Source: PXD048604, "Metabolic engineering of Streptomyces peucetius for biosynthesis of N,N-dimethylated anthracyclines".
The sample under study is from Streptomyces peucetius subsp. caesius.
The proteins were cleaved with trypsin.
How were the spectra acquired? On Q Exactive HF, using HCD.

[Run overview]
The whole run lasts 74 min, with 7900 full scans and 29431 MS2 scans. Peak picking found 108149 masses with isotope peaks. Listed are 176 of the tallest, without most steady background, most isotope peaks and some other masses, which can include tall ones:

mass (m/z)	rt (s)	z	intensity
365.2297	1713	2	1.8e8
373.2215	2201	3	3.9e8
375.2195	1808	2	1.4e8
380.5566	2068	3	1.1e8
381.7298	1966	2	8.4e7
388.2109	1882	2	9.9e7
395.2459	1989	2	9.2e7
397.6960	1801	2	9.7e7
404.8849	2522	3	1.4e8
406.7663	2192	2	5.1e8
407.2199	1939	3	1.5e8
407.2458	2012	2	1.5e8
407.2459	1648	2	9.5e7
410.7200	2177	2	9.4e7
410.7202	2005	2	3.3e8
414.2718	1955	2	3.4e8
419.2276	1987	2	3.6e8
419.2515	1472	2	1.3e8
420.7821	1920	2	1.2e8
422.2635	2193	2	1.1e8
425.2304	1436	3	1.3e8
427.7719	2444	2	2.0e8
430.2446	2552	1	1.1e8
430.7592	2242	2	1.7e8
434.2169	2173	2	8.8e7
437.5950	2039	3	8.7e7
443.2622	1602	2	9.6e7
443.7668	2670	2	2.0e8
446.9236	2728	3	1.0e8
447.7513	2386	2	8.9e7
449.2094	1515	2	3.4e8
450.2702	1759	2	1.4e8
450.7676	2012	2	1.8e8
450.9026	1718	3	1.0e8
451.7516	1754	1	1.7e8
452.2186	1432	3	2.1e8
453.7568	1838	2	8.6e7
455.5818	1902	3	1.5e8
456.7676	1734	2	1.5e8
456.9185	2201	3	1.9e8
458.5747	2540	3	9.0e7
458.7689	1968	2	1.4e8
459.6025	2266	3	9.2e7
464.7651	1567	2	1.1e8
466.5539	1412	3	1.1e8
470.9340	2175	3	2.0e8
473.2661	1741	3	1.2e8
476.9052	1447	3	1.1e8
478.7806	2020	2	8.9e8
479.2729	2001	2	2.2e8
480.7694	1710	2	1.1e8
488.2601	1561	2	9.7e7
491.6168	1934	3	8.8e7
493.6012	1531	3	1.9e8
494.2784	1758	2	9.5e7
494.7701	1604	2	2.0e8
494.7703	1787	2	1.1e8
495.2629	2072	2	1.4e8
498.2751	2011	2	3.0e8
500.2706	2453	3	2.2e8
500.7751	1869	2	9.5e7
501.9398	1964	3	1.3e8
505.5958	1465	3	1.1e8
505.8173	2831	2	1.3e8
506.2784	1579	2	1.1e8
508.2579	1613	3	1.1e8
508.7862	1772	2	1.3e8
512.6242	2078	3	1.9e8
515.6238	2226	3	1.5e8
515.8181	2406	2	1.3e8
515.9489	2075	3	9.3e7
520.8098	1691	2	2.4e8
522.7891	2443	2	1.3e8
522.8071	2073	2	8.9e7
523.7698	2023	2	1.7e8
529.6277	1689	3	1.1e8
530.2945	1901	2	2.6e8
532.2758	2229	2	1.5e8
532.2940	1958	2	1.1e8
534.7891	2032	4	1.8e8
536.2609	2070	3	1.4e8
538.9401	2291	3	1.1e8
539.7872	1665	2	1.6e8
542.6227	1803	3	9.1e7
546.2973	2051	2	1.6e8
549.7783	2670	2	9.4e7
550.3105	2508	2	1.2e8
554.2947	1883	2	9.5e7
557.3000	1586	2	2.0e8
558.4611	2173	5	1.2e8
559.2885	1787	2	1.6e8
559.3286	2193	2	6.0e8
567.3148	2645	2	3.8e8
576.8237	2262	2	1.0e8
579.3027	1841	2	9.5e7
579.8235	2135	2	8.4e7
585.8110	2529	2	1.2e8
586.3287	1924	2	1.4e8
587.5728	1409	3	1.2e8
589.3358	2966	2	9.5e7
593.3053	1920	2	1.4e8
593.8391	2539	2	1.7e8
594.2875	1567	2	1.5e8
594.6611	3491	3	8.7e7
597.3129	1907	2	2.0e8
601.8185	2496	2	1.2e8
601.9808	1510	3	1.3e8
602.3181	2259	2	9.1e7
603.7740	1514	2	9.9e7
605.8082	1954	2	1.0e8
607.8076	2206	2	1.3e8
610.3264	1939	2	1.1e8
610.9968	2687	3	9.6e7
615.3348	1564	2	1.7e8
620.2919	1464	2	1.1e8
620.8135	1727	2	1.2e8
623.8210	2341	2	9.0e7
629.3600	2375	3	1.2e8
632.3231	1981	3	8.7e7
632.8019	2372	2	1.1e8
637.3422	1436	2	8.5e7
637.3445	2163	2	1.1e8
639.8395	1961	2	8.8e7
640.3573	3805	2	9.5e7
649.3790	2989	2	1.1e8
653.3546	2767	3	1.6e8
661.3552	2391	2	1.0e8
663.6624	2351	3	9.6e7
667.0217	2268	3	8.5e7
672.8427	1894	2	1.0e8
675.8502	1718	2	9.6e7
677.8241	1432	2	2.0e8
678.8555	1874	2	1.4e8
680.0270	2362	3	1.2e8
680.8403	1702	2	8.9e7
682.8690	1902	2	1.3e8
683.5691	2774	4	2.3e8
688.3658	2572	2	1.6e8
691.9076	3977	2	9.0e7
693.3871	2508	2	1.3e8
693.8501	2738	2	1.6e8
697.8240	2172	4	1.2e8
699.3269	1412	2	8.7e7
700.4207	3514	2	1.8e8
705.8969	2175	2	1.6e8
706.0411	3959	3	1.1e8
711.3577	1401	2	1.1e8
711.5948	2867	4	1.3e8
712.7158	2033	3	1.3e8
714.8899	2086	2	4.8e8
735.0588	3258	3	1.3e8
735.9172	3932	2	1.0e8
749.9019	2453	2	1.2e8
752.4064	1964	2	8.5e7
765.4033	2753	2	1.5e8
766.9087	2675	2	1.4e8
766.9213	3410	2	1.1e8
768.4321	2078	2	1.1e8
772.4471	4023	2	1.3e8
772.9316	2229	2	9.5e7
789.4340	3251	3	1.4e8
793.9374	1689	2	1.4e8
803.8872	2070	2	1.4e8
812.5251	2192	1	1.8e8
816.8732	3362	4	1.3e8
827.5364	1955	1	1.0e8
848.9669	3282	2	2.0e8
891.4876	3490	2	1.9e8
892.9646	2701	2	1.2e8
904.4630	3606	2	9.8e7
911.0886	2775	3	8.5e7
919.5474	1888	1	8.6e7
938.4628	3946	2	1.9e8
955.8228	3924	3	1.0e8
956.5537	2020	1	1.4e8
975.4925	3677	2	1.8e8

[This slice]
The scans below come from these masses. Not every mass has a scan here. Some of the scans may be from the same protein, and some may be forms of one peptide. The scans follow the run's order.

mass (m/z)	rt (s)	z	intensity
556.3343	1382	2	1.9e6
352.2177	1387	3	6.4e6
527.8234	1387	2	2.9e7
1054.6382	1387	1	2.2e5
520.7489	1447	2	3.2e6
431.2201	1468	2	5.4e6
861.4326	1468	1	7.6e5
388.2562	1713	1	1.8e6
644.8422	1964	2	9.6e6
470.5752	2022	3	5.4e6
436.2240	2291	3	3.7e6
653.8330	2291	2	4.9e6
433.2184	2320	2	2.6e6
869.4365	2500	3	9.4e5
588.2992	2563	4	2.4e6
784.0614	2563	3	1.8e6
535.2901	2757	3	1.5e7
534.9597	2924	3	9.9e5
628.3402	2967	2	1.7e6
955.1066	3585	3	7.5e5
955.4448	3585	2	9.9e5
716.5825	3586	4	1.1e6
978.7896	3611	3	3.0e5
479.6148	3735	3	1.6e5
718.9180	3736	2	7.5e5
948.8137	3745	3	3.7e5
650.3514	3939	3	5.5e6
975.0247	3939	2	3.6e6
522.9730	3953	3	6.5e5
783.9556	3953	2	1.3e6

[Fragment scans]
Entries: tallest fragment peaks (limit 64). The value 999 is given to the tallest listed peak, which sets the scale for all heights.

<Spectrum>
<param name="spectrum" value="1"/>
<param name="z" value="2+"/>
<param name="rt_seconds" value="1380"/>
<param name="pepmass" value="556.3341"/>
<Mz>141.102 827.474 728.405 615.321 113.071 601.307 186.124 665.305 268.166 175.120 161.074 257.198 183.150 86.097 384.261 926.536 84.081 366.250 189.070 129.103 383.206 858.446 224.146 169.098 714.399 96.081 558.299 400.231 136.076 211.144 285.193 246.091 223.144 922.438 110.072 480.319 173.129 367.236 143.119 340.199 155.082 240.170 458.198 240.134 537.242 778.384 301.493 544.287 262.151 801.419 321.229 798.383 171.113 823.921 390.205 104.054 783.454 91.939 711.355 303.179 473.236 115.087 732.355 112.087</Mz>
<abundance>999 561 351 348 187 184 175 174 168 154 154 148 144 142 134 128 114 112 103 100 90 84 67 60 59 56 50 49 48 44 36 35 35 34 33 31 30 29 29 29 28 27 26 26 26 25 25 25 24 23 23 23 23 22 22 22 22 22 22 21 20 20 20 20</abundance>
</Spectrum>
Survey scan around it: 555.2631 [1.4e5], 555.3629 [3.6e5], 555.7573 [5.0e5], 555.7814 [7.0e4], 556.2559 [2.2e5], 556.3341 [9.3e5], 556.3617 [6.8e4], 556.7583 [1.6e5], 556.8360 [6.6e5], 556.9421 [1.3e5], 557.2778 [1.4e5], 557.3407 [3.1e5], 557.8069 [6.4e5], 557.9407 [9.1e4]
Proposed sequence: [+57.0215]-KVVLGGTPGAR
Estimated probability: 0.65
Lower-ranked matches: K[+57.0215]VVLGGTPGAR (prob. 0.25)
Too few site-determining ions to place the modification firmly.
Annotation (first sequence): 84.08 is immonium K-NH3; 86.10 is immonium L/I; 112.09 is immonium R-NH3; 143.12 is internal-LG-CO; 155.08 is internal-PG; 171.11 is internal-LG; 175.12 is y1+; 186.12 is b1+; 257.20 is a2+; 268.17 is b2-NH3+; 285.19 is b2+; 303.18 is y3+; 366.25 is b3-H2O+; 367.24 is b3-NH3+; 383.21 is y4-NH3+; 384.26 is b3+; 400.23 is y4+; 480.32 is b4-NH3+; 558.30 is y6+; 615.32 is y7+; 728.41 is y8+; 827.47 is y9+; 926.54 is y10+

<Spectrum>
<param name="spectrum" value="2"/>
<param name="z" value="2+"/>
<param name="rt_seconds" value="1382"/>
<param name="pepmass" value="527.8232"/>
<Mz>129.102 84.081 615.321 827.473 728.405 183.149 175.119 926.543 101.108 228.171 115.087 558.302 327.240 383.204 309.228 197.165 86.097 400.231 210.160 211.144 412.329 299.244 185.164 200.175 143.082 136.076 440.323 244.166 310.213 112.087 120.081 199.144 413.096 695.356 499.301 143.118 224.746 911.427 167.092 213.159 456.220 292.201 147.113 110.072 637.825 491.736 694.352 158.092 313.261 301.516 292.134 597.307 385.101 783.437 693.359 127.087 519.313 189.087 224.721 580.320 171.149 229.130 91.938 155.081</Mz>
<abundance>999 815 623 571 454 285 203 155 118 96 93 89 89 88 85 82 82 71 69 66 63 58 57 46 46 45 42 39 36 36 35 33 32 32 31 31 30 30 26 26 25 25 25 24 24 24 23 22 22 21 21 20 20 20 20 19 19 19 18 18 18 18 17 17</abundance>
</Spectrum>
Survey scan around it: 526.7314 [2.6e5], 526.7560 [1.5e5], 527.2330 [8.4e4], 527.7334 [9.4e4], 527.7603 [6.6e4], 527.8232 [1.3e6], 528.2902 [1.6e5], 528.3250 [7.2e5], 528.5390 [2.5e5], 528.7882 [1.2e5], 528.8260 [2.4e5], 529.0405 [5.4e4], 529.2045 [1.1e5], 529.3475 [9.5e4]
Proposed sequence: KVVLGGTPGAR
Estimated probability: 0.99
Lower-ranked matches: none
Annotation: 84.08 is immonium K-NH3; 86.10 is immonium L/I; 101.11 is a1+; 112.09 is immonium R-NH3; 127.09 is internal-PG-CO; 155.08 is internal-PG; 158.09 is y1-NH3+; 171.15 is internal-VV-CO; 175.12 is y1+; 185.16 is internal-VL-CO; 199.14 is internal-VV; 200.18 is a2+; 210.16 is b2-H2O+; 211.14 is b2-NH3+; 213.16 is internal-VL; 228.17 is b2+; 229.13 is y2-NH3+; 299.24 is a3+; 309.23 is b3-H2O+; 310.21 is b3-NH3+; 327.24 is b3+; 383.20 is y4-NH3+; 400.23 is y4+; 412.33 is a4+; 440.32 is b4+; 519.31 is parent-NH3++; 558.30 is y6+; 597.31 is y7-H2O+; 615.32 is y7+; 728.41 is y8+; 827.47 is y9+; 926.54 is y10+

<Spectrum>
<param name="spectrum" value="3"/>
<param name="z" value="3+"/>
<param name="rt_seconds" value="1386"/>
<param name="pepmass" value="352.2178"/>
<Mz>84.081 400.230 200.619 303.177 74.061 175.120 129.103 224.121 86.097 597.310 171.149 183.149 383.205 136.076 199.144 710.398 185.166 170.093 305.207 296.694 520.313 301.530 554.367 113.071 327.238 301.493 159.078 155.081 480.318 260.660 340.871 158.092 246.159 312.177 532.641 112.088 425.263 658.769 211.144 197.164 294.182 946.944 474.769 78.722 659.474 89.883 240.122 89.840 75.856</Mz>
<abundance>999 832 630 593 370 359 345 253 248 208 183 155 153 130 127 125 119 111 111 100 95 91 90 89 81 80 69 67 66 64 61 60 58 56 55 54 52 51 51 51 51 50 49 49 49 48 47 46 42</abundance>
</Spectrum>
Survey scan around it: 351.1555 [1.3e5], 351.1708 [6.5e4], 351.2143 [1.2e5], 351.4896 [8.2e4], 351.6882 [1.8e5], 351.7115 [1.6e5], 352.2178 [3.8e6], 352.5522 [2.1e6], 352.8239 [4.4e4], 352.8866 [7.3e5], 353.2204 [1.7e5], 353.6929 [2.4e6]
The same neutral mass as scan 2, at another charge and at about the same time. The peaks in common include scan 2's b3+, y1+ and y4+.
Proposed sequence: KVVLGGTPGAR
Estimated probability: 0.99
Lower-ranked matches: none
Annotation: 74.06 is immonium T; 84.08 is immonium K-NH3; 86.10 is immonium L/I; 112.09 is immonium R-NH3; 155.08 is internal-PG; 158.09 is y1-NH3+; 159.08 is internal-GT; 171.15 is internal-VV-CO; 175.12 is y1+; 199.14 is internal-VV; 200.62 is y4++; 211.14 is b2-NH3+; 246.16 is y2+; 303.18 is y3+; 327.24 is b3+; 383.21 is y4-NH3+; 400.23 is y4+; 480.32 is b5-NH3+; 554.37 is b6+; 597.31 is y7-H2O+; 710.40 is y8-H2O+

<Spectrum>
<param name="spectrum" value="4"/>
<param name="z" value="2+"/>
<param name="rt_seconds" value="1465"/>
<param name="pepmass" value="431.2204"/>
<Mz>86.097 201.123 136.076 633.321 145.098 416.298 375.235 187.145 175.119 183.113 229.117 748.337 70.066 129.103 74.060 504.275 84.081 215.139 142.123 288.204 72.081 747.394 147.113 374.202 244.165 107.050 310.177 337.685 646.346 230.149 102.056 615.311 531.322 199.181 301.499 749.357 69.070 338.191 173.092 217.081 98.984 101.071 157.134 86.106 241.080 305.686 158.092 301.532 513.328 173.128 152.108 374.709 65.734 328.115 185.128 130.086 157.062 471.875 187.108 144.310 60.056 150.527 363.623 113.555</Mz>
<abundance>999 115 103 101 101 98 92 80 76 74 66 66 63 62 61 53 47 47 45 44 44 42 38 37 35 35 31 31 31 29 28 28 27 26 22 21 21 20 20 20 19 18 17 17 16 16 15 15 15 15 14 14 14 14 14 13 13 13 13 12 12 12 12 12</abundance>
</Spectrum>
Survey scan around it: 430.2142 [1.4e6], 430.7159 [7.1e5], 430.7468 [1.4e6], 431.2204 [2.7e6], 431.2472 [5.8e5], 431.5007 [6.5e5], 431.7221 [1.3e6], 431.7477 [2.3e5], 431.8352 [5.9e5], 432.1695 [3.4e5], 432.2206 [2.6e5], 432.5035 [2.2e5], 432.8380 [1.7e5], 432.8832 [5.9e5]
Proposed sequence: LDEESLR
Estimated probability: 0.99
Lower-ranked matches: none
Annotation: 86.10 is immonium L/I; 102.06 is immonium E; 158.09 is y1-NH3+; 175.12 is y1+; 201.12 is a2+; 217.08 is internal-ES; 229.12 is b2+; 288.20 is y2+; 375.24 is y3+; 504.28 is y4+; 615.31 is y5-H2O+; 633.32 is y5+; 748.34 is y6+

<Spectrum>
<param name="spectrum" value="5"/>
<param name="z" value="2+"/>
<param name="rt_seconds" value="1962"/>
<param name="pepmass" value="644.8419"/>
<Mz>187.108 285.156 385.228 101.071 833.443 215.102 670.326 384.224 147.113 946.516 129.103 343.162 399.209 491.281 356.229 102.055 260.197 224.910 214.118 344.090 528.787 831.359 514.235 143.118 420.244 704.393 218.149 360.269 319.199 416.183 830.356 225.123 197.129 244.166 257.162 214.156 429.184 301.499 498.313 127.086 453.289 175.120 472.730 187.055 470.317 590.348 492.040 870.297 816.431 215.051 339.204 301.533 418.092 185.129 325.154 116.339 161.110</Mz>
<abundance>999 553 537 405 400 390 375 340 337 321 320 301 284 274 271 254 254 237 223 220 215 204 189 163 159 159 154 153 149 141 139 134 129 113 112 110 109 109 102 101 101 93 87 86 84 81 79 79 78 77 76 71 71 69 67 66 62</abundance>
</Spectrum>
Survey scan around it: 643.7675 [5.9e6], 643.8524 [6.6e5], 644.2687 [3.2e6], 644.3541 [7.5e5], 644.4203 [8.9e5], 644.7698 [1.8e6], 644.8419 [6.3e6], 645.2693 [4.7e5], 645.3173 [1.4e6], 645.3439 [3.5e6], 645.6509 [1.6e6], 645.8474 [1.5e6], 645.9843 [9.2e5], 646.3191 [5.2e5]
Proposed sequence: DVQIENVATTAK
Estimated probability: 0.99
Lower-ranked matches: none
Annotation: 101.07 is immonium Q; 102.06 is immonium E; 129.10 is y1-H2O+; 147.11 is y1+; 187.11 is a2+; 215.10 is b2+; 218.15 is y2+; 285.16 is internal-NVA; 319.20 is y3+; 325.15 is b3-H2O+; 343.16 is b3+; 420.24 is y4+; 491.28 is y5+; 528.79 is y10-H2O++; 590.35 is y6+; 704.39 is y7+; 833.44 is y8+; 946.52 is y9+

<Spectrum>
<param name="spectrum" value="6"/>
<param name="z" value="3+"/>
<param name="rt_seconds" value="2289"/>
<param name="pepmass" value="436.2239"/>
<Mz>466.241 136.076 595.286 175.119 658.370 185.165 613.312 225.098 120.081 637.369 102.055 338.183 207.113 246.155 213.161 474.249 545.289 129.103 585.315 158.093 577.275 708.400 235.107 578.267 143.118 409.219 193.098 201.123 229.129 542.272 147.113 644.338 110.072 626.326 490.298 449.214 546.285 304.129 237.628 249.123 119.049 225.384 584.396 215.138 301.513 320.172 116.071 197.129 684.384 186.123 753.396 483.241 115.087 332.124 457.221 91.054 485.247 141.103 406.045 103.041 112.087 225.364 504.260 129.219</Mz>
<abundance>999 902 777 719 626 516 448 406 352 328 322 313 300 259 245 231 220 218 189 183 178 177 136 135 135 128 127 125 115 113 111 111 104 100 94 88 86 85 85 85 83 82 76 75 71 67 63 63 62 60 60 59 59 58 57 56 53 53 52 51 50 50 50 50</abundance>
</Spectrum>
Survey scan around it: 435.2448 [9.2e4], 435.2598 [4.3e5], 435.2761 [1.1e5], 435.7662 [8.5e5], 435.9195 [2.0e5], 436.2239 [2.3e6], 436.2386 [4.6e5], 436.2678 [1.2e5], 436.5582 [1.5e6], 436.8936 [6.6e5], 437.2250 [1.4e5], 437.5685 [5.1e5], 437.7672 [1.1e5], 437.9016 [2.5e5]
Proposed sequence: SHLFGAVEGYAR
Estimated probability: 0.99
Lower-ranked matches: none
Annotation: 102.06 is immonium E; 110.07 is immonium H; 112.09 is immonium R-NH3; 120.08 is immonium F; 136.08 is immonium Y; 158.09 is y1-NH3+; 175.12 is y1+; 207.11 is internal-YA-CO; 225.10 is b2+; 229.13 is y2-NH3+; 235.11 is internal-YA; 246.16 is y2+; 320.17 is b3-H2O+; 338.18 is b3+; 409.22 is y3+; 449.21 is y4-NH3+; 466.24 is y4+; 485.25 is b4+; 542.27 is b5+; 577.28 is y5-H2O+; 585.32 is a6+; 595.29 is y5+; 613.31 is b6+

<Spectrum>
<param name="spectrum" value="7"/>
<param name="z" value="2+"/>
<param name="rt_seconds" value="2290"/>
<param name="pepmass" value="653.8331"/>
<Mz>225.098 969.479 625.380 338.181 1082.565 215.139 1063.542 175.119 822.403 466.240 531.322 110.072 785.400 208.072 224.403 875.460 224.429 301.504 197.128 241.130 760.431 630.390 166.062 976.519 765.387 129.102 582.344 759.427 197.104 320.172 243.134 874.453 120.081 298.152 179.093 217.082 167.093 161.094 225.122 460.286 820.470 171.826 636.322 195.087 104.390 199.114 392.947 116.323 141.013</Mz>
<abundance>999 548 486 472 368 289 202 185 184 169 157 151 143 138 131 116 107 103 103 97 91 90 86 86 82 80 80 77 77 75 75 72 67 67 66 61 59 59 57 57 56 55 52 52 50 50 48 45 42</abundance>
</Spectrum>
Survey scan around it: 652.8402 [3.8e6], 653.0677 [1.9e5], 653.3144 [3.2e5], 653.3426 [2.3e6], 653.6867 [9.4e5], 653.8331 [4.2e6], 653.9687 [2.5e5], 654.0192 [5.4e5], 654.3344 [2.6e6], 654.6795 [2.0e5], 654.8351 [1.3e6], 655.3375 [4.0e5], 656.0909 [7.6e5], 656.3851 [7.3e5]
Same neutral mass as scan 6, at another charge and at about the same time. The peaks in common include scan 6's b2+, b3+, y1+ and y4+.
Proposed sequence: SHLFGAVEGYAR
Estimated probability: 0.99
Lower-ranked matches: none
Annotation: 110.07 is immonium H; 120.08 is immonium F; 175.12 is y1+; 197.10 is a2+; 225.10 is b2+; 298.15 is b6-H2O++; 320.17 is b3-H2O+; 338.18 is b3+; 466.24 is y4+; 765.39 is y7+; 822.40 is y8+; 969.48 is y9+; 1082.57 is y10+

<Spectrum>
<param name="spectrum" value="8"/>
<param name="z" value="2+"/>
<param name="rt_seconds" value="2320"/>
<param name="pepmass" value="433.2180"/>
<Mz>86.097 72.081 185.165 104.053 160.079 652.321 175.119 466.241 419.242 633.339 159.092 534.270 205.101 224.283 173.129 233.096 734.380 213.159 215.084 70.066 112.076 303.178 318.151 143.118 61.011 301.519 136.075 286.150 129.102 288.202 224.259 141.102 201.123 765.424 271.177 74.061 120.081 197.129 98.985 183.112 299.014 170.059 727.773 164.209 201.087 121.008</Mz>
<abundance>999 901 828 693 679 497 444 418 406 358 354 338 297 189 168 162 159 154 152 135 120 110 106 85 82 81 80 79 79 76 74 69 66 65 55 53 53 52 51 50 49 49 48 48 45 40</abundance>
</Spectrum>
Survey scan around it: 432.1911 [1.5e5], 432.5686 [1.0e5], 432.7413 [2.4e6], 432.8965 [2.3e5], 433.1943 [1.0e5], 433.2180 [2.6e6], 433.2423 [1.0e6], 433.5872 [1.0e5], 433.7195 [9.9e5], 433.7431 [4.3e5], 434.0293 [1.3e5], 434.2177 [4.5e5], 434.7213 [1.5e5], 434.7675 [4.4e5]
Proposed sequence: MTVDMLR
Estimated probability: 0.99
Lower-ranked matches: none
Annotation: 72.08 is immonium V; 74.06 is immonium T; 86.10 is immonium L/I; 104.05 is immonium M; 173.13 is internal-TV-CO; 175.12 is y1+; 183.11 is internal-TV-H2O; 201.12 is internal-TV; 205.10 is a2+; 215.08 is b2-H2O+; 233.10 is b2+; 271.18 is y2-NH3+; 288.20 is y2+; 419.24 is y3+; 534.27 is y4+; 633.34 is y5+; 734.38 is y6+

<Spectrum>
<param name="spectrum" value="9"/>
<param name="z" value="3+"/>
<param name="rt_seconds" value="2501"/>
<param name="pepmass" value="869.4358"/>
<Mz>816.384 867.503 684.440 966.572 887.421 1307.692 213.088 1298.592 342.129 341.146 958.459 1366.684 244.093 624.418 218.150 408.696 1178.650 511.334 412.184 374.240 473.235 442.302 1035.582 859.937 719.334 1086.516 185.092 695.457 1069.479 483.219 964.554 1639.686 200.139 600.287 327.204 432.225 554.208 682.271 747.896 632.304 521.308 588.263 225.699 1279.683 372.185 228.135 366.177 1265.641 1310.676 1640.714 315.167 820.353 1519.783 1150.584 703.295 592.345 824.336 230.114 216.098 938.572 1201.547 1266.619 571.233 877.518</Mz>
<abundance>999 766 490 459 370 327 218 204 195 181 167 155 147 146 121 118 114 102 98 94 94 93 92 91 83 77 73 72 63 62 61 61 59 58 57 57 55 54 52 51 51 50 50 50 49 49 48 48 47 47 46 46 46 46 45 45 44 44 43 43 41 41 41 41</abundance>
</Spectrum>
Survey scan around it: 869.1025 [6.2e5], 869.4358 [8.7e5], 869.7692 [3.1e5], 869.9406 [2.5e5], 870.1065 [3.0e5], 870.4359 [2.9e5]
Proposed sequence: RVAALLAGDVPDEPDQAAPSAEQER via the M+1 peak
Estimated probability: 0.99
Lower-ranked matches: none
Annotation: 185.09 is internal-PS; 213.09 is internal-PD; 216.10 is internal-DQ-CO; 244.09 is internal-DQ; 341.15 is internal-PDQ; 342.13 is internal-PDE; 408.70 is y7++; 412.18 is internal-PDQA; 432.23 is y3+; 483.22 is internal-PDQAA; 511.33 is b5+; 554.21 is internal-PDEPD; 624.42 is b6+; 632.30 is y5+; 682.27 is internal-PDEPDQ; 695.46 is b7+; 719.33 is y6+; 816.38 is y7+; 859.94 is b17++; 867.50 is b9+; 887.42 is y8+; 938.57 is a10+; 958.46 is y9+; 966.57 is b10+; 1069.48 is y10-NH3+; 1086.52 is y10+; 1178.65 is b12+; 1201.55 is y11+; 1298.59 is y12+; 1307.69 is b13+; 1519.78 is b15+

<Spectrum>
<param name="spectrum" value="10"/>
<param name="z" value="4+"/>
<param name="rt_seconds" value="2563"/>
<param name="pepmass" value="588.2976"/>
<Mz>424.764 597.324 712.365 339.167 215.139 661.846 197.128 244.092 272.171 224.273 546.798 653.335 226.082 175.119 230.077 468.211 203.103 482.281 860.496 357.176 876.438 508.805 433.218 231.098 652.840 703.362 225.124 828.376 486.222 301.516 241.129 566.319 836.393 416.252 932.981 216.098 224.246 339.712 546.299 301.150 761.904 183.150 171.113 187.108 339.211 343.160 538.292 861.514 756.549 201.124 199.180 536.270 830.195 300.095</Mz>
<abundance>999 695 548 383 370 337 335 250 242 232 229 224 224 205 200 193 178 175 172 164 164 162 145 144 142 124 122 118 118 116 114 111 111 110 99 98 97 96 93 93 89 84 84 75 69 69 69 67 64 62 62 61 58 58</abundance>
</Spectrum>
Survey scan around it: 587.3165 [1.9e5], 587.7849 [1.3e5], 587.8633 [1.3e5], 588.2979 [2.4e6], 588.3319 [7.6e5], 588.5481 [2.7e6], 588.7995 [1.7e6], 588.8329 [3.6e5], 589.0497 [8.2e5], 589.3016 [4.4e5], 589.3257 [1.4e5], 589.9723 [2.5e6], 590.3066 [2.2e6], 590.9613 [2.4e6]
Proposed sequence: EINELGGDVTETEDGLHIRPR
Estimated probability: 0.98
Lower-ranked matches: none
Annotation: 171.11 is internal-LG; 175.12 is y1+; 201.12 is internal-VT; 203.10 is internal-TE-CO; 215.14 is a2+; 216.10 is internal-NE-CO; 225.12 is b2-H2O+; 226.08 is internal-NE-H2O; 230.08 is internal-GGD; 231.10 is internal-TE; 244.09 is internal-NE; 272.17 is y2+; 339.17 is b3-H2O+; 339.71 is y5++; 343.16 is internal-LGGD; 357.18 is b3+; 416.25 is y7-NH3++; 424.76 is y7++; 468.21 is b4-H2O+; 482.28 is y8++; 486.22 is b4+; 538.29 is y9-NH3++; 546.80 is y9++; 597.32 is y10++; 652.84 is y11-H2O++; 653.34 is y11-NH3++; 661.85 is y11++; 712.37 is y12++; 761.90 is y13++; 828.38 is b8+; 876.44 is y16++; 932.98 is y17++

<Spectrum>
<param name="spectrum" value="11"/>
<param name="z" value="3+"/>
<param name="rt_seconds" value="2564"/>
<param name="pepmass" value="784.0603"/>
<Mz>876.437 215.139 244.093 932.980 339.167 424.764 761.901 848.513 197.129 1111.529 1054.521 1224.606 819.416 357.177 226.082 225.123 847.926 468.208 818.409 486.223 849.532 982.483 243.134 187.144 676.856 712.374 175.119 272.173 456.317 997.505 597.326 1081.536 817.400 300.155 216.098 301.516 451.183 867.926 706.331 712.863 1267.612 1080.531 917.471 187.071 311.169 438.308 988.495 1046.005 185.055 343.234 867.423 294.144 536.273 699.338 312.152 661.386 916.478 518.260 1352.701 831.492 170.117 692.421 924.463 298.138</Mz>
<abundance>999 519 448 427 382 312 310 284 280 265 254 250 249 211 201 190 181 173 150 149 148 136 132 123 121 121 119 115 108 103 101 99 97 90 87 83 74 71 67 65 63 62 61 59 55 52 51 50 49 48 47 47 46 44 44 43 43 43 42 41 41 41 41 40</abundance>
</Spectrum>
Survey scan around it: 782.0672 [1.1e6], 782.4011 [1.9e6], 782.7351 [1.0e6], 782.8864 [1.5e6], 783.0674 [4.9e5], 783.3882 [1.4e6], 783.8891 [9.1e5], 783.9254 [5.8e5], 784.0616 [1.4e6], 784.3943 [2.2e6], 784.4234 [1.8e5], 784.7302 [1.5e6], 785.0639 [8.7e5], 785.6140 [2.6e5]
The same neutral mass as scan 10, in a different charge state and at about the same time. Shared peaks include scan 10's y1+, y2+, y7++, y10++, y12++, y13++, y16++ and y17++.
Proposed sequence: EINELGGDVTETEDGLHIRPR
Estimated probability: 0.99
Lower-ranked matches: none
Annotation: 175.12 is y1+; 215.14 is a2+; 216.10 is internal-NE-CO; 225.12 is b2-H2O+; 226.08 is internal-NE-H2O; 243.13 is b2+; 244.09 is internal-NE; 272.17 is y2+; 300.16 is internal-ELG; 339.17 is b3-H2O+; 357.18 is b3+; 424.76 is y7++; 468.21 is b4-H2O+; 486.22 is b4+; 597.33 is y10++; 661.39 is y5-NH3+; 712.37 is y12++; 761.90 is y13++; 819.42 is y14++; 831.49 is y7-NH3+; 847.93 is y15++; 848.51 is y7+; 867.42 is y16-H2O++; 867.93 is y16-NH3++; 876.44 is y16++; 924.46 is y17-NH3++; 932.98 is y17++; 988.50 is y18-H2O++; 997.51 is y18++; 1046.01 is y19-NH3++; 1054.52 is y19++

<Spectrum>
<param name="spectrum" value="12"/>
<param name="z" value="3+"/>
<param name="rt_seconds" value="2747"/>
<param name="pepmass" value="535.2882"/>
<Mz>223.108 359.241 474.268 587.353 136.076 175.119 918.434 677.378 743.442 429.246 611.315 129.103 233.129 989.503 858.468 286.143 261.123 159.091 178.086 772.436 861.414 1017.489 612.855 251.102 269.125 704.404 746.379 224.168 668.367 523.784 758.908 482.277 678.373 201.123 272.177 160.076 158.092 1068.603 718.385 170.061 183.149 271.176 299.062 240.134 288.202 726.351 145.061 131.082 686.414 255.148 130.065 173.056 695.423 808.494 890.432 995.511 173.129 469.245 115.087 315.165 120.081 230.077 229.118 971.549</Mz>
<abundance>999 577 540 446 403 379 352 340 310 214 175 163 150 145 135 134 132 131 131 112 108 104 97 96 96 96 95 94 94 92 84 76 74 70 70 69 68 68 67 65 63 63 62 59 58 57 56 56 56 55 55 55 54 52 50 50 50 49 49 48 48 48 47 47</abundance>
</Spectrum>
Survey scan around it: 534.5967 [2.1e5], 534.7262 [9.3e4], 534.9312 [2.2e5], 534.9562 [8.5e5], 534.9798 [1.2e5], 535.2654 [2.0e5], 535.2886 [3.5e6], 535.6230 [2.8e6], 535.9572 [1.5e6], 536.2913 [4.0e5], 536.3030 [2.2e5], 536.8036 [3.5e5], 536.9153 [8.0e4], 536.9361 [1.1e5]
Proposed sequence: SYERPLN[+0.9840]GVIDALR
Estimated probability: 0.99
Lower-ranked matches: none
Annotation: 136.08 is immonium Y; 145.06 is internal-N[+0.9840]G-CO; 158.09 is y1-NH3+; 173.06 is internal-N[+0.9840]G; 175.12 is y1+; 201.12 is internal-LN[+0.9840]-CO; 223.11 is a2+; 229.12 is internal-LN[+0.9840]; 251.10 is b2+; 271.18 is y2-NH3+; 288.20 is y2+; 359.24 is y3+; 474.27 is y4+; 587.35 is y5+; 612.86 is y11++; 668.37 is y12-H2O++; 677.38 is y12++; 686.41 is y6+; 718.39 is a6+; 743.44 is y7+; 746.38 is b6+; 758.91 is y13++; 858.47 is y8+; 861.41 is b7+; 890.43 is a8+; 918.43 is b8+; 971.55 is y9+; 989.50 is a9+; 1017.49 is b9+; 1068.60 is y10+

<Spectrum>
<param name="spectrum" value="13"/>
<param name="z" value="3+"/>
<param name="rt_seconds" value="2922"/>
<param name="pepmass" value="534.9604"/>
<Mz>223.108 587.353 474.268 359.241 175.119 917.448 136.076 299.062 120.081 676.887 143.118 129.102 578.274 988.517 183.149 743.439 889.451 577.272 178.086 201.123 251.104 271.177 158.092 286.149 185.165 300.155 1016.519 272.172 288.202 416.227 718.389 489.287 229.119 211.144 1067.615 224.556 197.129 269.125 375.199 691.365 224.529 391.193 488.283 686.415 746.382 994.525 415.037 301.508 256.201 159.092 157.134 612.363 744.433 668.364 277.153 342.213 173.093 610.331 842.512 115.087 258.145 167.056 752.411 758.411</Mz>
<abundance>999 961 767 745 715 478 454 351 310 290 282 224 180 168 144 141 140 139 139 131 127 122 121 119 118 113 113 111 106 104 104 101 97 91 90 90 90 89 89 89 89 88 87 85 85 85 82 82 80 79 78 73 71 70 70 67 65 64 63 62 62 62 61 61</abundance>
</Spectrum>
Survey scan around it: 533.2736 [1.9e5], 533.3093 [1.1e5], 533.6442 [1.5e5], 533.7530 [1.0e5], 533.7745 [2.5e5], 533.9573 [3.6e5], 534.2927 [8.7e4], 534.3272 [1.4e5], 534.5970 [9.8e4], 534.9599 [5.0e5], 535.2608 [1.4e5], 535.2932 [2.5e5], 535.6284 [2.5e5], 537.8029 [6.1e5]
Relative to scan 12, this peptide measures about 0.98 Da lighter. Shared peaks include scan 12's b6+, y1+, y2+, y3+, y4+, y5+, y6+ and y7+. Shifted by that mass, divided by the ion's charge: that scan's b8+ to 917.45, b9+ to 1016.52, y10+ to 1067.62, y11++ to 612.36, y12++ to 676.89.
Proposed sequence: SYERPLNGVIDALR
Estimated probability: 0.99
Lower-ranked matches: none
Annotation: 136.08 is immonium Y; 158.09 is y1-NH3+; 175.12 is y1+; 183.15 is internal-PL-CO; 201.12 is internal-ID-CO; 211.14 is internal-PL; 223.11 is a2+; 229.12 is internal-ID; 251.10 is b2+; 271.18 is y2-NH3+; 286.15 is internal-ER; 288.20 is y2+; 300.16 is internal-IDA; 342.21 is y3-NH3+; 359.24 is y3+; 474.27 is y4+; 587.35 is y5+; 612.36 is y11++; 668.36 is y12-NH3++; 676.89 is y12++; 686.42 is y6+; 718.39 is a6+; 743.44 is y7+; 746.38 is b6+; 758.41 is y13++; 889.45 is a8+; 917.45 is b8+; 988.52 is a9+; 1016.52 is b9+; 1067.62 is y10+

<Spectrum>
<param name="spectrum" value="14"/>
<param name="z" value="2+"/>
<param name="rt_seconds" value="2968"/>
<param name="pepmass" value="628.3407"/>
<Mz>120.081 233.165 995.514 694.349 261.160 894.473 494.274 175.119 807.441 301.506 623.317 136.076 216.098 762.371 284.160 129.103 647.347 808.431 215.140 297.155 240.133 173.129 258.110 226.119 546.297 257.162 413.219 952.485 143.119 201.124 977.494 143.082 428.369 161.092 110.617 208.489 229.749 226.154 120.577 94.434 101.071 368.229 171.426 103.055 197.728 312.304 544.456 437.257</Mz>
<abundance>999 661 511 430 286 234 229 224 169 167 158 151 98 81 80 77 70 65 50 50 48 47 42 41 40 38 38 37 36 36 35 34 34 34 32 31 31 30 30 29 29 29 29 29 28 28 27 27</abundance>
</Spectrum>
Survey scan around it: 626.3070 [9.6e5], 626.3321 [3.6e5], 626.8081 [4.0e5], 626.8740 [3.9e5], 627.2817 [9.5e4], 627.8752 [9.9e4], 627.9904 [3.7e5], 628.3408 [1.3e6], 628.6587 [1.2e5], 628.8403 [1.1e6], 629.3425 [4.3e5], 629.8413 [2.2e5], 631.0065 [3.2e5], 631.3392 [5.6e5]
Proposed sequence: FLTSLAEGYVR
Estimated probability: 0.99
Lower-ranked matches: none
Annotation: 120.08 is immonium F; 136.08 is immonium Y; 173.13 is internal-SL-CO; 175.12 is y1+; 201.12 is internal-SL; 215.14 is internal-LT; 233.17 is a2+; 257.16 is y2-NH3+; 258.11 is internal-AEG; 261.16 is b2+; 437.26 is y3+; 494.27 is y4+; 546.30 is y10-NH3++; 623.32 is y5+; 694.35 is y6+; 807.44 is y7+; 894.47 is y8+; 977.49 is y9-H2O+; 995.51 is y9+

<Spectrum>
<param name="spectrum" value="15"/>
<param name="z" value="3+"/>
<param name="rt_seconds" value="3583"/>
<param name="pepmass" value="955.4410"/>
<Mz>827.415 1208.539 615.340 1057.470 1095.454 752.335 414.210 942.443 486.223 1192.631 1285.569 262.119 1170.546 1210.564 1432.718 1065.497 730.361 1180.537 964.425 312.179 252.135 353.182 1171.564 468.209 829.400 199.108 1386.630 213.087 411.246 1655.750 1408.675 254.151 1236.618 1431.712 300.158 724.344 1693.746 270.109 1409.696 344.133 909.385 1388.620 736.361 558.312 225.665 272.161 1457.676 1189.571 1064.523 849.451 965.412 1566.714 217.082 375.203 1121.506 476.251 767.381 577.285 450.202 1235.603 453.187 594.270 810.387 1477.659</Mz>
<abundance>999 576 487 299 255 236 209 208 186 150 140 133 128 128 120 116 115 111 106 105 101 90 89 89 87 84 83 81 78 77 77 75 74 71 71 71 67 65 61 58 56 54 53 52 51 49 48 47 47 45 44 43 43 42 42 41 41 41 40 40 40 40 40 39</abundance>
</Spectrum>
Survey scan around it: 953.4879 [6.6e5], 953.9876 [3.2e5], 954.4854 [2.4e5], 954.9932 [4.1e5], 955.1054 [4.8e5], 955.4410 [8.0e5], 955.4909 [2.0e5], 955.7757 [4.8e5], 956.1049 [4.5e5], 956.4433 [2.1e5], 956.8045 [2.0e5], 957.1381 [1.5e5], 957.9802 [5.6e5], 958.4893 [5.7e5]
Proposed sequence: DALWEHPDMLPTATDLDDPDGFVHR via the M+1 peak
Estimated probability: 0.99
Lower-ranked matches: none
Annotation: 199.11 is internal-PT; 213.09 is internal-PD; 217.08 is internal-TD; 270.11 is internal-PDG; 272.16 is a3+; 300.16 is b3+; 312.18 is y2+; 411.25 is y3+; 414.21 is y7++; 453.19 is internal-WEH; 558.31 is y4+; 615.34 is y5+; 724.34 is a6+; 730.36 is y6+; 752.34 is b6+; 810.39 is y7-NH3+; 827.42 is y7+; 942.44 is y8+; 964.43 is b8+; 1057.47 is y9+; 1095.45 is b9+; 1170.55 is y10+; 1180.54 is y21-H2O++; 1208.54 is b10+; 1285.57 is y11+; 1386.63 is y12+; 1388.62 is b12-H2O+; 1457.68 is y13+; 1477.66 is b13+; 1655.75 is y15+; 1693.75 is b15+

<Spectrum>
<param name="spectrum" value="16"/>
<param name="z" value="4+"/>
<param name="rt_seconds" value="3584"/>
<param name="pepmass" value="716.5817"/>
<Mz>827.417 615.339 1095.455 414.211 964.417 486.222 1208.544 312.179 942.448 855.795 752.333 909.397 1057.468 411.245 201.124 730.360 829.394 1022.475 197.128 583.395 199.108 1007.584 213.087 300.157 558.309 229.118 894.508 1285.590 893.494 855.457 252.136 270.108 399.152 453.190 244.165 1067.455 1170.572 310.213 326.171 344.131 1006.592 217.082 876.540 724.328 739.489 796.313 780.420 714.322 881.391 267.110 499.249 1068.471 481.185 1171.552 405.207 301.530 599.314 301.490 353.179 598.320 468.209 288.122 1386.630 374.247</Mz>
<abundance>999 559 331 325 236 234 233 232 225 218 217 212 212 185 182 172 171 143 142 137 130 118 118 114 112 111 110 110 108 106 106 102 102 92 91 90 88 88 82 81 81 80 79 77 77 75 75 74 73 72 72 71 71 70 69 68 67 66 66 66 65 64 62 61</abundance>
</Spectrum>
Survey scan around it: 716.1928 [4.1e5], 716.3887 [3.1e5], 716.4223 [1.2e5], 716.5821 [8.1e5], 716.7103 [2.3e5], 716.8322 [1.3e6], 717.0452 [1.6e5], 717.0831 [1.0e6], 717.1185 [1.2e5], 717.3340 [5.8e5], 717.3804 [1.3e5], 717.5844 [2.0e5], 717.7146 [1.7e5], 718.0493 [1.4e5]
Proposed sequence: DALWEHPDMLPTATDLDDPDGFVHR
Estimated probability: 0.99
Lower-ranked matches: none
Annotation: 199.11 is internal-PT; 201.12 is internal-DL-CO; 213.09 is internal-PD; 217.08 is internal-TD; 229.12 is internal-DL; 267.11 is internal-EH; 270.11 is internal-PDG; 288.12 is internal-ATD; 300.16 is b3+; 312.18 is y2+; 405.21 is y7-H2O++; 411.25 is y3+; 414.21 is y7++; 453.19 is internal-WEH; 481.19 is internal-HPDM; 486.22 is internal-PTATD; 558.31 is y4+; 598.32 is y5-NH3+; 615.34 is y5+; 730.36 is y6+; 752.33 is b6+; 827.42 is y7+; 942.45 is y8+; 964.42 is b8+; 1057.47 is y9+; 1067.46 is b19++; 1095.46 is b9+; 1170.57 is y10+; 1208.54 is b10+; 1285.59 is y11+; 1386.63 is y12+

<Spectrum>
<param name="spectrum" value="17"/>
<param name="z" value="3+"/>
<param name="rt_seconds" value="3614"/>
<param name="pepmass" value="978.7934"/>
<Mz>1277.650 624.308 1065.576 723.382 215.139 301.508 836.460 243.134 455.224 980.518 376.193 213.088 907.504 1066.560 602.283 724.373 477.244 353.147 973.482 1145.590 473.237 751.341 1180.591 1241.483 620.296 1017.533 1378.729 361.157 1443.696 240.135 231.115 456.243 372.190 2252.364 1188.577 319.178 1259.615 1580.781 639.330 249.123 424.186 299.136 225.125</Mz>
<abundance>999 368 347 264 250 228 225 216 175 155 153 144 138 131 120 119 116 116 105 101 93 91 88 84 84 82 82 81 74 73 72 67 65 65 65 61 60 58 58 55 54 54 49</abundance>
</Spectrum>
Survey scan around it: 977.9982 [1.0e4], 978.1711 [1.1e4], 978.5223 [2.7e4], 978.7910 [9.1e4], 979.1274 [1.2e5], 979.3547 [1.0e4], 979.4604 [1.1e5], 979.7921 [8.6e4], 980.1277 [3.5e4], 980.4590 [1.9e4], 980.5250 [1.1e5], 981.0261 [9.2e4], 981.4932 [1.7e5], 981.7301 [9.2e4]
Proposed sequence: EIFTEMGGSC[+57.0215]ELTTTPN[+0.9840]GTALVFTGSGR
Estimated probability: 0.95
Lower-ranked matches: none
Annotation: 213.09 is internal-PN[+0.9840]; 215.14 is a2+; 225.13 is b2-H2O+; 231.12 is internal-FT-H2O; 243.13 is b2+; 249.12 is internal-FT; 319.18 is y3+; 372.19 is b3-H2O+; 376.19 is y4+; 473.24 is b4-H2O+; 477.24 is y5+; 602.28 is b5-H2O+; 620.30 is b5+; 624.31 is y6+; 639.33 is y13++; 723.38 is y7+; 751.34 is b6+; 836.46 is y8+; 907.50 is y9+; 1065.58 is y11+; 1180.59 is y12+; 1241.48 is b11+; 1259.62 is y13-H2O+; 1277.65 is y13+; 1580.78 is y16+

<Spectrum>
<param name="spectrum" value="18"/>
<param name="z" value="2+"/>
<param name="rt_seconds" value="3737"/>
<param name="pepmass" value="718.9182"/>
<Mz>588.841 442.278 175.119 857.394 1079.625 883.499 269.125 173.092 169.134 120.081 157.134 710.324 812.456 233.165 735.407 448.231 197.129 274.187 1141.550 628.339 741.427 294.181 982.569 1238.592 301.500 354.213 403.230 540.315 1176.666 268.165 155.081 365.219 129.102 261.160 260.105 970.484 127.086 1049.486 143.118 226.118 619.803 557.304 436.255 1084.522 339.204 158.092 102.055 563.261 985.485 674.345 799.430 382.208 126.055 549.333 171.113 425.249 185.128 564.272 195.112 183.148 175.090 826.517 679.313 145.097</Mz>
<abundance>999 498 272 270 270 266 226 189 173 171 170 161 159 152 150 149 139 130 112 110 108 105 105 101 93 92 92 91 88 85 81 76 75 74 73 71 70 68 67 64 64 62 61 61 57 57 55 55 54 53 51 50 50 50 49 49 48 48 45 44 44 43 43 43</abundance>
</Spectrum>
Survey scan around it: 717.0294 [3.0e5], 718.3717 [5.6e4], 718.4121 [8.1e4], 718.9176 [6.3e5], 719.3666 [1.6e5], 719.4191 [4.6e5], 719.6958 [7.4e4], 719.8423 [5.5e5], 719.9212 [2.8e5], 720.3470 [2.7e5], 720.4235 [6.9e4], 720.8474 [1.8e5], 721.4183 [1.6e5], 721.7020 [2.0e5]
Proposed sequence: FLPPVAALADGPIR
Estimated probability: 0.99
Lower-ranked matches: none
Annotation: 120.08 is immonium F; 127.09 is internal-GP-CO; 143.12 is internal-VA-CO; 155.08 is internal-GP; 157.13 is internal-AL-CO; 158.09 is y1-NH3+; 169.13 is internal-PV-CO; 171.11 is internal-VA; 175.12 is y1+; 185.13 is internal-AL; 195.11 is internal-PP; 197.13 is internal-PV; 233.17 is a2+; 261.16 is b2+; 268.17 is internal-PVA; 294.18 is internal-PPV; 339.20 is internal-PVAA; 365.22 is internal-PPVA; 425.25 is y4-NH3+; 436.26 is internal-PPVAA; 442.28 is y4+; 540.32 is y11++; 557.30 is y5+; 588.84 is y12++; 628.34 is y6+; 741.43 is y7+; 812.46 is y8+; 883.50 is y9+; 982.57 is y10+; 1079.63 is y11+; 1176.67 is y12+
Likely also present: AEPGNLFFDWSR, 2+, precursor 719.84. Ions: 448.23 is y3+; 563.26 is y4+; 710.32 is y5+; 857.39 is y6+; 970.48 is y7+; 1084.52 is y8+; 1141.55 is y9+; 1238.59 is y10+

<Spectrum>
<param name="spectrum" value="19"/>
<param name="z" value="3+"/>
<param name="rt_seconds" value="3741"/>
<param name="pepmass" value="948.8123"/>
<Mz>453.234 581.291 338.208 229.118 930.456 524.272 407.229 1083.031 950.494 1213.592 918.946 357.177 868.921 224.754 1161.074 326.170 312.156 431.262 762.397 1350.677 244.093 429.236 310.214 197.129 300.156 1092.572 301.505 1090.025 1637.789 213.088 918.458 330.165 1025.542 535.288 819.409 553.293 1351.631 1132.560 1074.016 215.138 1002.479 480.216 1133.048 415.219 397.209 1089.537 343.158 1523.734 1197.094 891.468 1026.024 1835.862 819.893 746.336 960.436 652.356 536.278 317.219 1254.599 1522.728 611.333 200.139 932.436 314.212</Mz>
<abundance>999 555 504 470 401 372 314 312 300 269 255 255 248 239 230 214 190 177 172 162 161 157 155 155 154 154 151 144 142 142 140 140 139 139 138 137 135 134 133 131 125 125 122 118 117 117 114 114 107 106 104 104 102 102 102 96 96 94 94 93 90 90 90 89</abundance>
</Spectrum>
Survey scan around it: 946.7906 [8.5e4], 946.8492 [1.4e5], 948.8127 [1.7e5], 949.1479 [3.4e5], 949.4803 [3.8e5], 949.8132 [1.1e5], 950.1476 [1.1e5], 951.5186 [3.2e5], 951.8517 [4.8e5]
Proposed sequence: [-17.0265]-QLLDAGVDTLVVDTAHGHQESMINAVK
Estimated probability: 0.99
Lower-ranked matches: none
Annotation: 197.13 is a2+; 215.14 is internal-TL; 229.12 is internal-LD; 244.09 is internal-DAG; 300.16 is internal-LDA; 310.21 is a3+; 312.16 is internal-DTL-H2O; 317.22 is y3+; 330.17 is internal-DTL; 338.21 is b3+; 343.16 is internal-DAGV; 357.18 is internal-LDAG; 415.22 is internal-VVDT; 429.24 is internal-VDTL; 431.26 is y4+; 453.23 is b4+; 524.27 is b5+; 581.29 is b6+; 868.92 is y16++; 891.47 is y8+; 918.46 is y17++; 1002.48 is y9-NH3+; 1025.54 is y19++; 1074.02 is y20-H2O++; 1083.03 is y20++; 1132.56 is y21++; 1161.07 is y22++; 1213.59 is y11+; 1350.68 is y12+; 1522.73 is y14+; 1523.73 is y14+ 13C; 1637.79 is y15+

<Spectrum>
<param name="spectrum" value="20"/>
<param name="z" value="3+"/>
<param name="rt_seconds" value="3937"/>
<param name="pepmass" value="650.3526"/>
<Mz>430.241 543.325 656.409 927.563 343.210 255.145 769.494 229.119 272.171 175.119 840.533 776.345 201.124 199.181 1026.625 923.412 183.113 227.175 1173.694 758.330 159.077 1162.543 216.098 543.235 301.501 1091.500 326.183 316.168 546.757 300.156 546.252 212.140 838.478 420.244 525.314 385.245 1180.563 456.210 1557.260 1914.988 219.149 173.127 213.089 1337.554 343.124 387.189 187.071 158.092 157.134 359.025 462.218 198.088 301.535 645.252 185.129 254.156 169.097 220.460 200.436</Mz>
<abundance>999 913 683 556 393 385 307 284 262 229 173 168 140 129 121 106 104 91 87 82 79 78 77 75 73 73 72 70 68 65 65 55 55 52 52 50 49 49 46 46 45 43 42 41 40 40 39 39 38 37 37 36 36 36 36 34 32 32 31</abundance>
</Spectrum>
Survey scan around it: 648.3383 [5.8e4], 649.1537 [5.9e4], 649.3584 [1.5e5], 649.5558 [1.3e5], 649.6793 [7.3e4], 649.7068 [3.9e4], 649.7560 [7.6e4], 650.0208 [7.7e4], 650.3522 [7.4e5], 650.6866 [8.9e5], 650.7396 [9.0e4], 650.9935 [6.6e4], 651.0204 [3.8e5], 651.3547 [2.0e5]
Proposed sequence: IDASSSSQFVSALLLSAPR
Estimated probability: 0.99
Lower-ranked matches: none
Annotation: 157.13 is internal-AL-CO; 158.09 is y1-NH3+; 159.08 is internal-AS; 169.10 is internal-AP; 175.12 is y1+; 185.13 is internal-AL; 187.07 is internal-DA; 198.09 is internal-SQ-H2O; 199.18 is internal-LL-CO; 201.12 is a2+; 216.10 is internal-SQ; 227.18 is internal-LL; 229.12 is b2+; 255.15 is y2-NH3+; 272.17 is y2+; 300.16 is b3+; 326.18 is y3-NH3+; 343.21 is y3+; 385.25 is internal-SALL; 387.19 is b4+; 430.24 is y4+; 456.21 is b5-H2O+; 525.31 is y5-H2O+; 543.33 is y5+; 656.41 is y6+; 758.33 is b8-H2O+; 769.49 is y7+; 776.35 is b8+; 840.53 is y8+; 923.41 is b9+; 927.56 is y9+; 1026.63 is y10+; 1091.50 is b11-H2O+; 1162.54 is b12-H2O+; 1173.69 is y11+

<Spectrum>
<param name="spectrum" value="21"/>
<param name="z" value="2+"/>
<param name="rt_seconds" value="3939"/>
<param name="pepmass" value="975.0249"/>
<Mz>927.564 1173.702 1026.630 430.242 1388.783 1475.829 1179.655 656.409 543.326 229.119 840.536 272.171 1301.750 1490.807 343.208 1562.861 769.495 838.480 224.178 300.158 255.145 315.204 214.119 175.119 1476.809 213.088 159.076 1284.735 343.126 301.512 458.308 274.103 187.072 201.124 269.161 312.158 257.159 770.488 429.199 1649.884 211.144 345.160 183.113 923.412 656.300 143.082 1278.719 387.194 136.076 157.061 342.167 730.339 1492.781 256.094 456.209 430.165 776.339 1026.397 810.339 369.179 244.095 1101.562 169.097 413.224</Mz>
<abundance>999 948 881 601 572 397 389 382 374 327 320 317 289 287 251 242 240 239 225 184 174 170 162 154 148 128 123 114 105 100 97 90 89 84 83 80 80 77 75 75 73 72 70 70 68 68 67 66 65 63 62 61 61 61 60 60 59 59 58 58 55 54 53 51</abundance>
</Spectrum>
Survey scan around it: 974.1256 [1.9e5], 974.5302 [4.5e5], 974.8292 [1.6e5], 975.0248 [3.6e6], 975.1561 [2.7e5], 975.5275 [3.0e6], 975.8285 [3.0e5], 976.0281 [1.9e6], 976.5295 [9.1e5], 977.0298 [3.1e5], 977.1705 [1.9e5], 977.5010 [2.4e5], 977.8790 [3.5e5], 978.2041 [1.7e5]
Same neutral mass as scan 20, at another charge and at about the same time. The peaks in common include scan 20's y4+, y5+, y6+, y7+, y8+, y9+, y10+ and y11+.
Proposed sequence: IDASSSSQFVSALLLSAPR
Estimated probability: 0.99
Lower-ranked matches: none
Annotation: 159.08 is internal-AS; 169.10 is internal-AP; 175.12 is y1+; 187.07 is internal-DA; 201.12 is a2+; 229.12 is b2+; 255.15 is y2-NH3+; 256.09 is internal-DAS-H2O; 272.17 is y2+; 274.10 is internal-DAS; 300.16 is b3+; 343.21 is y3+; 369.18 is b4-H2O+; 387.19 is b4+; 430.24 is y4+; 456.21 is b5-H2O+; 543.33 is y5+; 656.41 is y6+; 769.50 is y7+; 776.34 is b8+; 840.54 is y8+; 923.41 is b9+; 927.56 is y9+; 1026.63 is y10+; 1173.70 is y11+; 1284.74 is y12-NH3+; 1301.75 is y12+; 1388.78 is y13+; 1475.83 is y14+; 1562.86 is y15+; 1649.88 is y16+

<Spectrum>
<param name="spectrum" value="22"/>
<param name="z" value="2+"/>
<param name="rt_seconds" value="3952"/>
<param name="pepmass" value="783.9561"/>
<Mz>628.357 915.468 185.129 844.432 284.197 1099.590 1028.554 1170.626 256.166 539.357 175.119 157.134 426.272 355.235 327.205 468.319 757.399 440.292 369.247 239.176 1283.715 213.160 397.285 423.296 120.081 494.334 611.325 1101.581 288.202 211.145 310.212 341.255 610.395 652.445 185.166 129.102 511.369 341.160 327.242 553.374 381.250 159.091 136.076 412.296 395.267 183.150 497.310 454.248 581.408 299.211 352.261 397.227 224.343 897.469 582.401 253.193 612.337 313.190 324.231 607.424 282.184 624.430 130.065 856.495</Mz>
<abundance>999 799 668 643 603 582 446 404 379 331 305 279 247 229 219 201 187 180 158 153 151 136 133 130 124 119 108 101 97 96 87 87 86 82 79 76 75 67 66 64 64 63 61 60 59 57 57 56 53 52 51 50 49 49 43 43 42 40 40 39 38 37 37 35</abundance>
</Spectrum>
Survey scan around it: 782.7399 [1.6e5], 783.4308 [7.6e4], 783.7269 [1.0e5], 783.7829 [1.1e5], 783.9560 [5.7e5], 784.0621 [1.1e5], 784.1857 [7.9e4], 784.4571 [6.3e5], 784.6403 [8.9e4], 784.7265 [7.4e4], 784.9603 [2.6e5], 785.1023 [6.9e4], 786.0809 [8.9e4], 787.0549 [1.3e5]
Proposed sequence: ALVLAALASEPGWLR
Estimated probability: 0.99
Lower-ranked matches: none
Annotation: 157.13 is a2+; 159.09 is immonium W; 175.12 is y1+; 185.13 is b2+; 185.17 is internal-LV-CO; 213.16 is internal-LV; 256.17 is internal-LAA; 284.20 is b3+; 288.20 is y2+; 327.21 is internal-AALA; 341.16 is internal-PGW; 355.24 is internal-VLAA; 369.25 is internal-LAAL; 397.29 is b4+; 454.25 is internal-PGWL; 468.32 is b5+; 539.36 is b6+; 611.33 is y5-NH3+; 628.36 is y5+; 652.45 is b7+; 757.40 is y6+; 844.43 is y7+; 915.47 is y8+; 1028.55 is y9+; 1099.59 is y10+; 1170.63 is y11+; 1283.72 is y12+

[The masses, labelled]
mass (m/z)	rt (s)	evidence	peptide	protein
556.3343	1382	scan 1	[+57.0215]-KVVLGGTPGAR (site uncertain)	-
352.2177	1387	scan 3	KVVLGGTPGAR	-
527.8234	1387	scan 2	KVVLGGTPGAR	-
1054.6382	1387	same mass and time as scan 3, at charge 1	KVVLGGTPGAR	-
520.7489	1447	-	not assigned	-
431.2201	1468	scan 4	LDEESLR	-
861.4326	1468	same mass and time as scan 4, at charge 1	LDEESLR	-
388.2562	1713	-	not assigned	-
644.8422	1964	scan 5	DVQIENVATTAK	aroA
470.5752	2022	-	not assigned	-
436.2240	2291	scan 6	SHLFGAVEGYAR	Zinc-dependent metalloprotease (A0ABY6IC29)
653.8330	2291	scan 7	SHLFGAVEGYAR	Zinc-dependent metalloprotease (A0ABY6IC29)
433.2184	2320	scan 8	MTVDMLR	aroA
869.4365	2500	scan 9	RVAALLAGDVPDEPDQAAPSAEQER via the M+1 peak	-
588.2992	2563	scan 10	EINELGGDVTETEDGLHIRPR	aroA
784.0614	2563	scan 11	EINELGGDVTETEDGLHIRPR	aroA
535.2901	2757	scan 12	SYERPLN[+0.9840]GVIDALR	aroA
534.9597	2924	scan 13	SYERPLNGVIDALR	aroA
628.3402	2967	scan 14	FLTSLAEGYVR	-
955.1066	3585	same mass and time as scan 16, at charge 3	DALWEHPDMLPTATDLDDPDGFVHR	Zinc-dependent metalloprotease (A0ABY6IC29)
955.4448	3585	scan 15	DALWEHPDMLPTATDLDDPDGFVHR via the M+1 peak	Zinc-dependent metalloprotease (A0ABY6IC29)
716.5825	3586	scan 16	DALWEHPDMLPTATDLDDPDGFVHR	Zinc-dependent metalloprotease (A0ABY6IC29)
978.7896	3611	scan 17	EIFTEMGGSC[+57.0215]ELTTTPN[+0.9840]GTALVFTGSGR	aroA
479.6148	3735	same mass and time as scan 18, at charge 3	FLPPVAALADGPIR	aroA
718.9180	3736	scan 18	FLPPVAALADGPIR	aroA
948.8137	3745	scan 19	[-17.0265]-QLLDAGVDTLVVDTAHGHQESMINAVK	-
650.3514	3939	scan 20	IDASSSSQFVSALLLSAPR	aroA
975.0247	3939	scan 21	IDASSSSQFVSALLLSAPR	aroA
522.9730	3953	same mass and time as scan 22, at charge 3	ALVLAALASEPGWLR	aroA
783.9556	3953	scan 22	ALVLAALASEPGWLR	aroA

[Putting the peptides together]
- Scans 5, 8, 10, 11, 12, 13, 17, 18, 20, 21 and 22: 8 peptides of 3-phosphoshikimate 1-carboxyvinyltransferase (aroA, A0ABY6IEF2). These scans cover residues 36-50, 120-133, 140-153, 184-202, 224-230, 301-328, 379-399 and 427-438 of its 453 residues.
- Scans 6, 7, 15 and 16: 2 peptides of Zinc-dependent metalloprotease (OGH68_24310, A0ABY6IC29). These scans cover residues 272-283 and 411-435 of its 484 residues.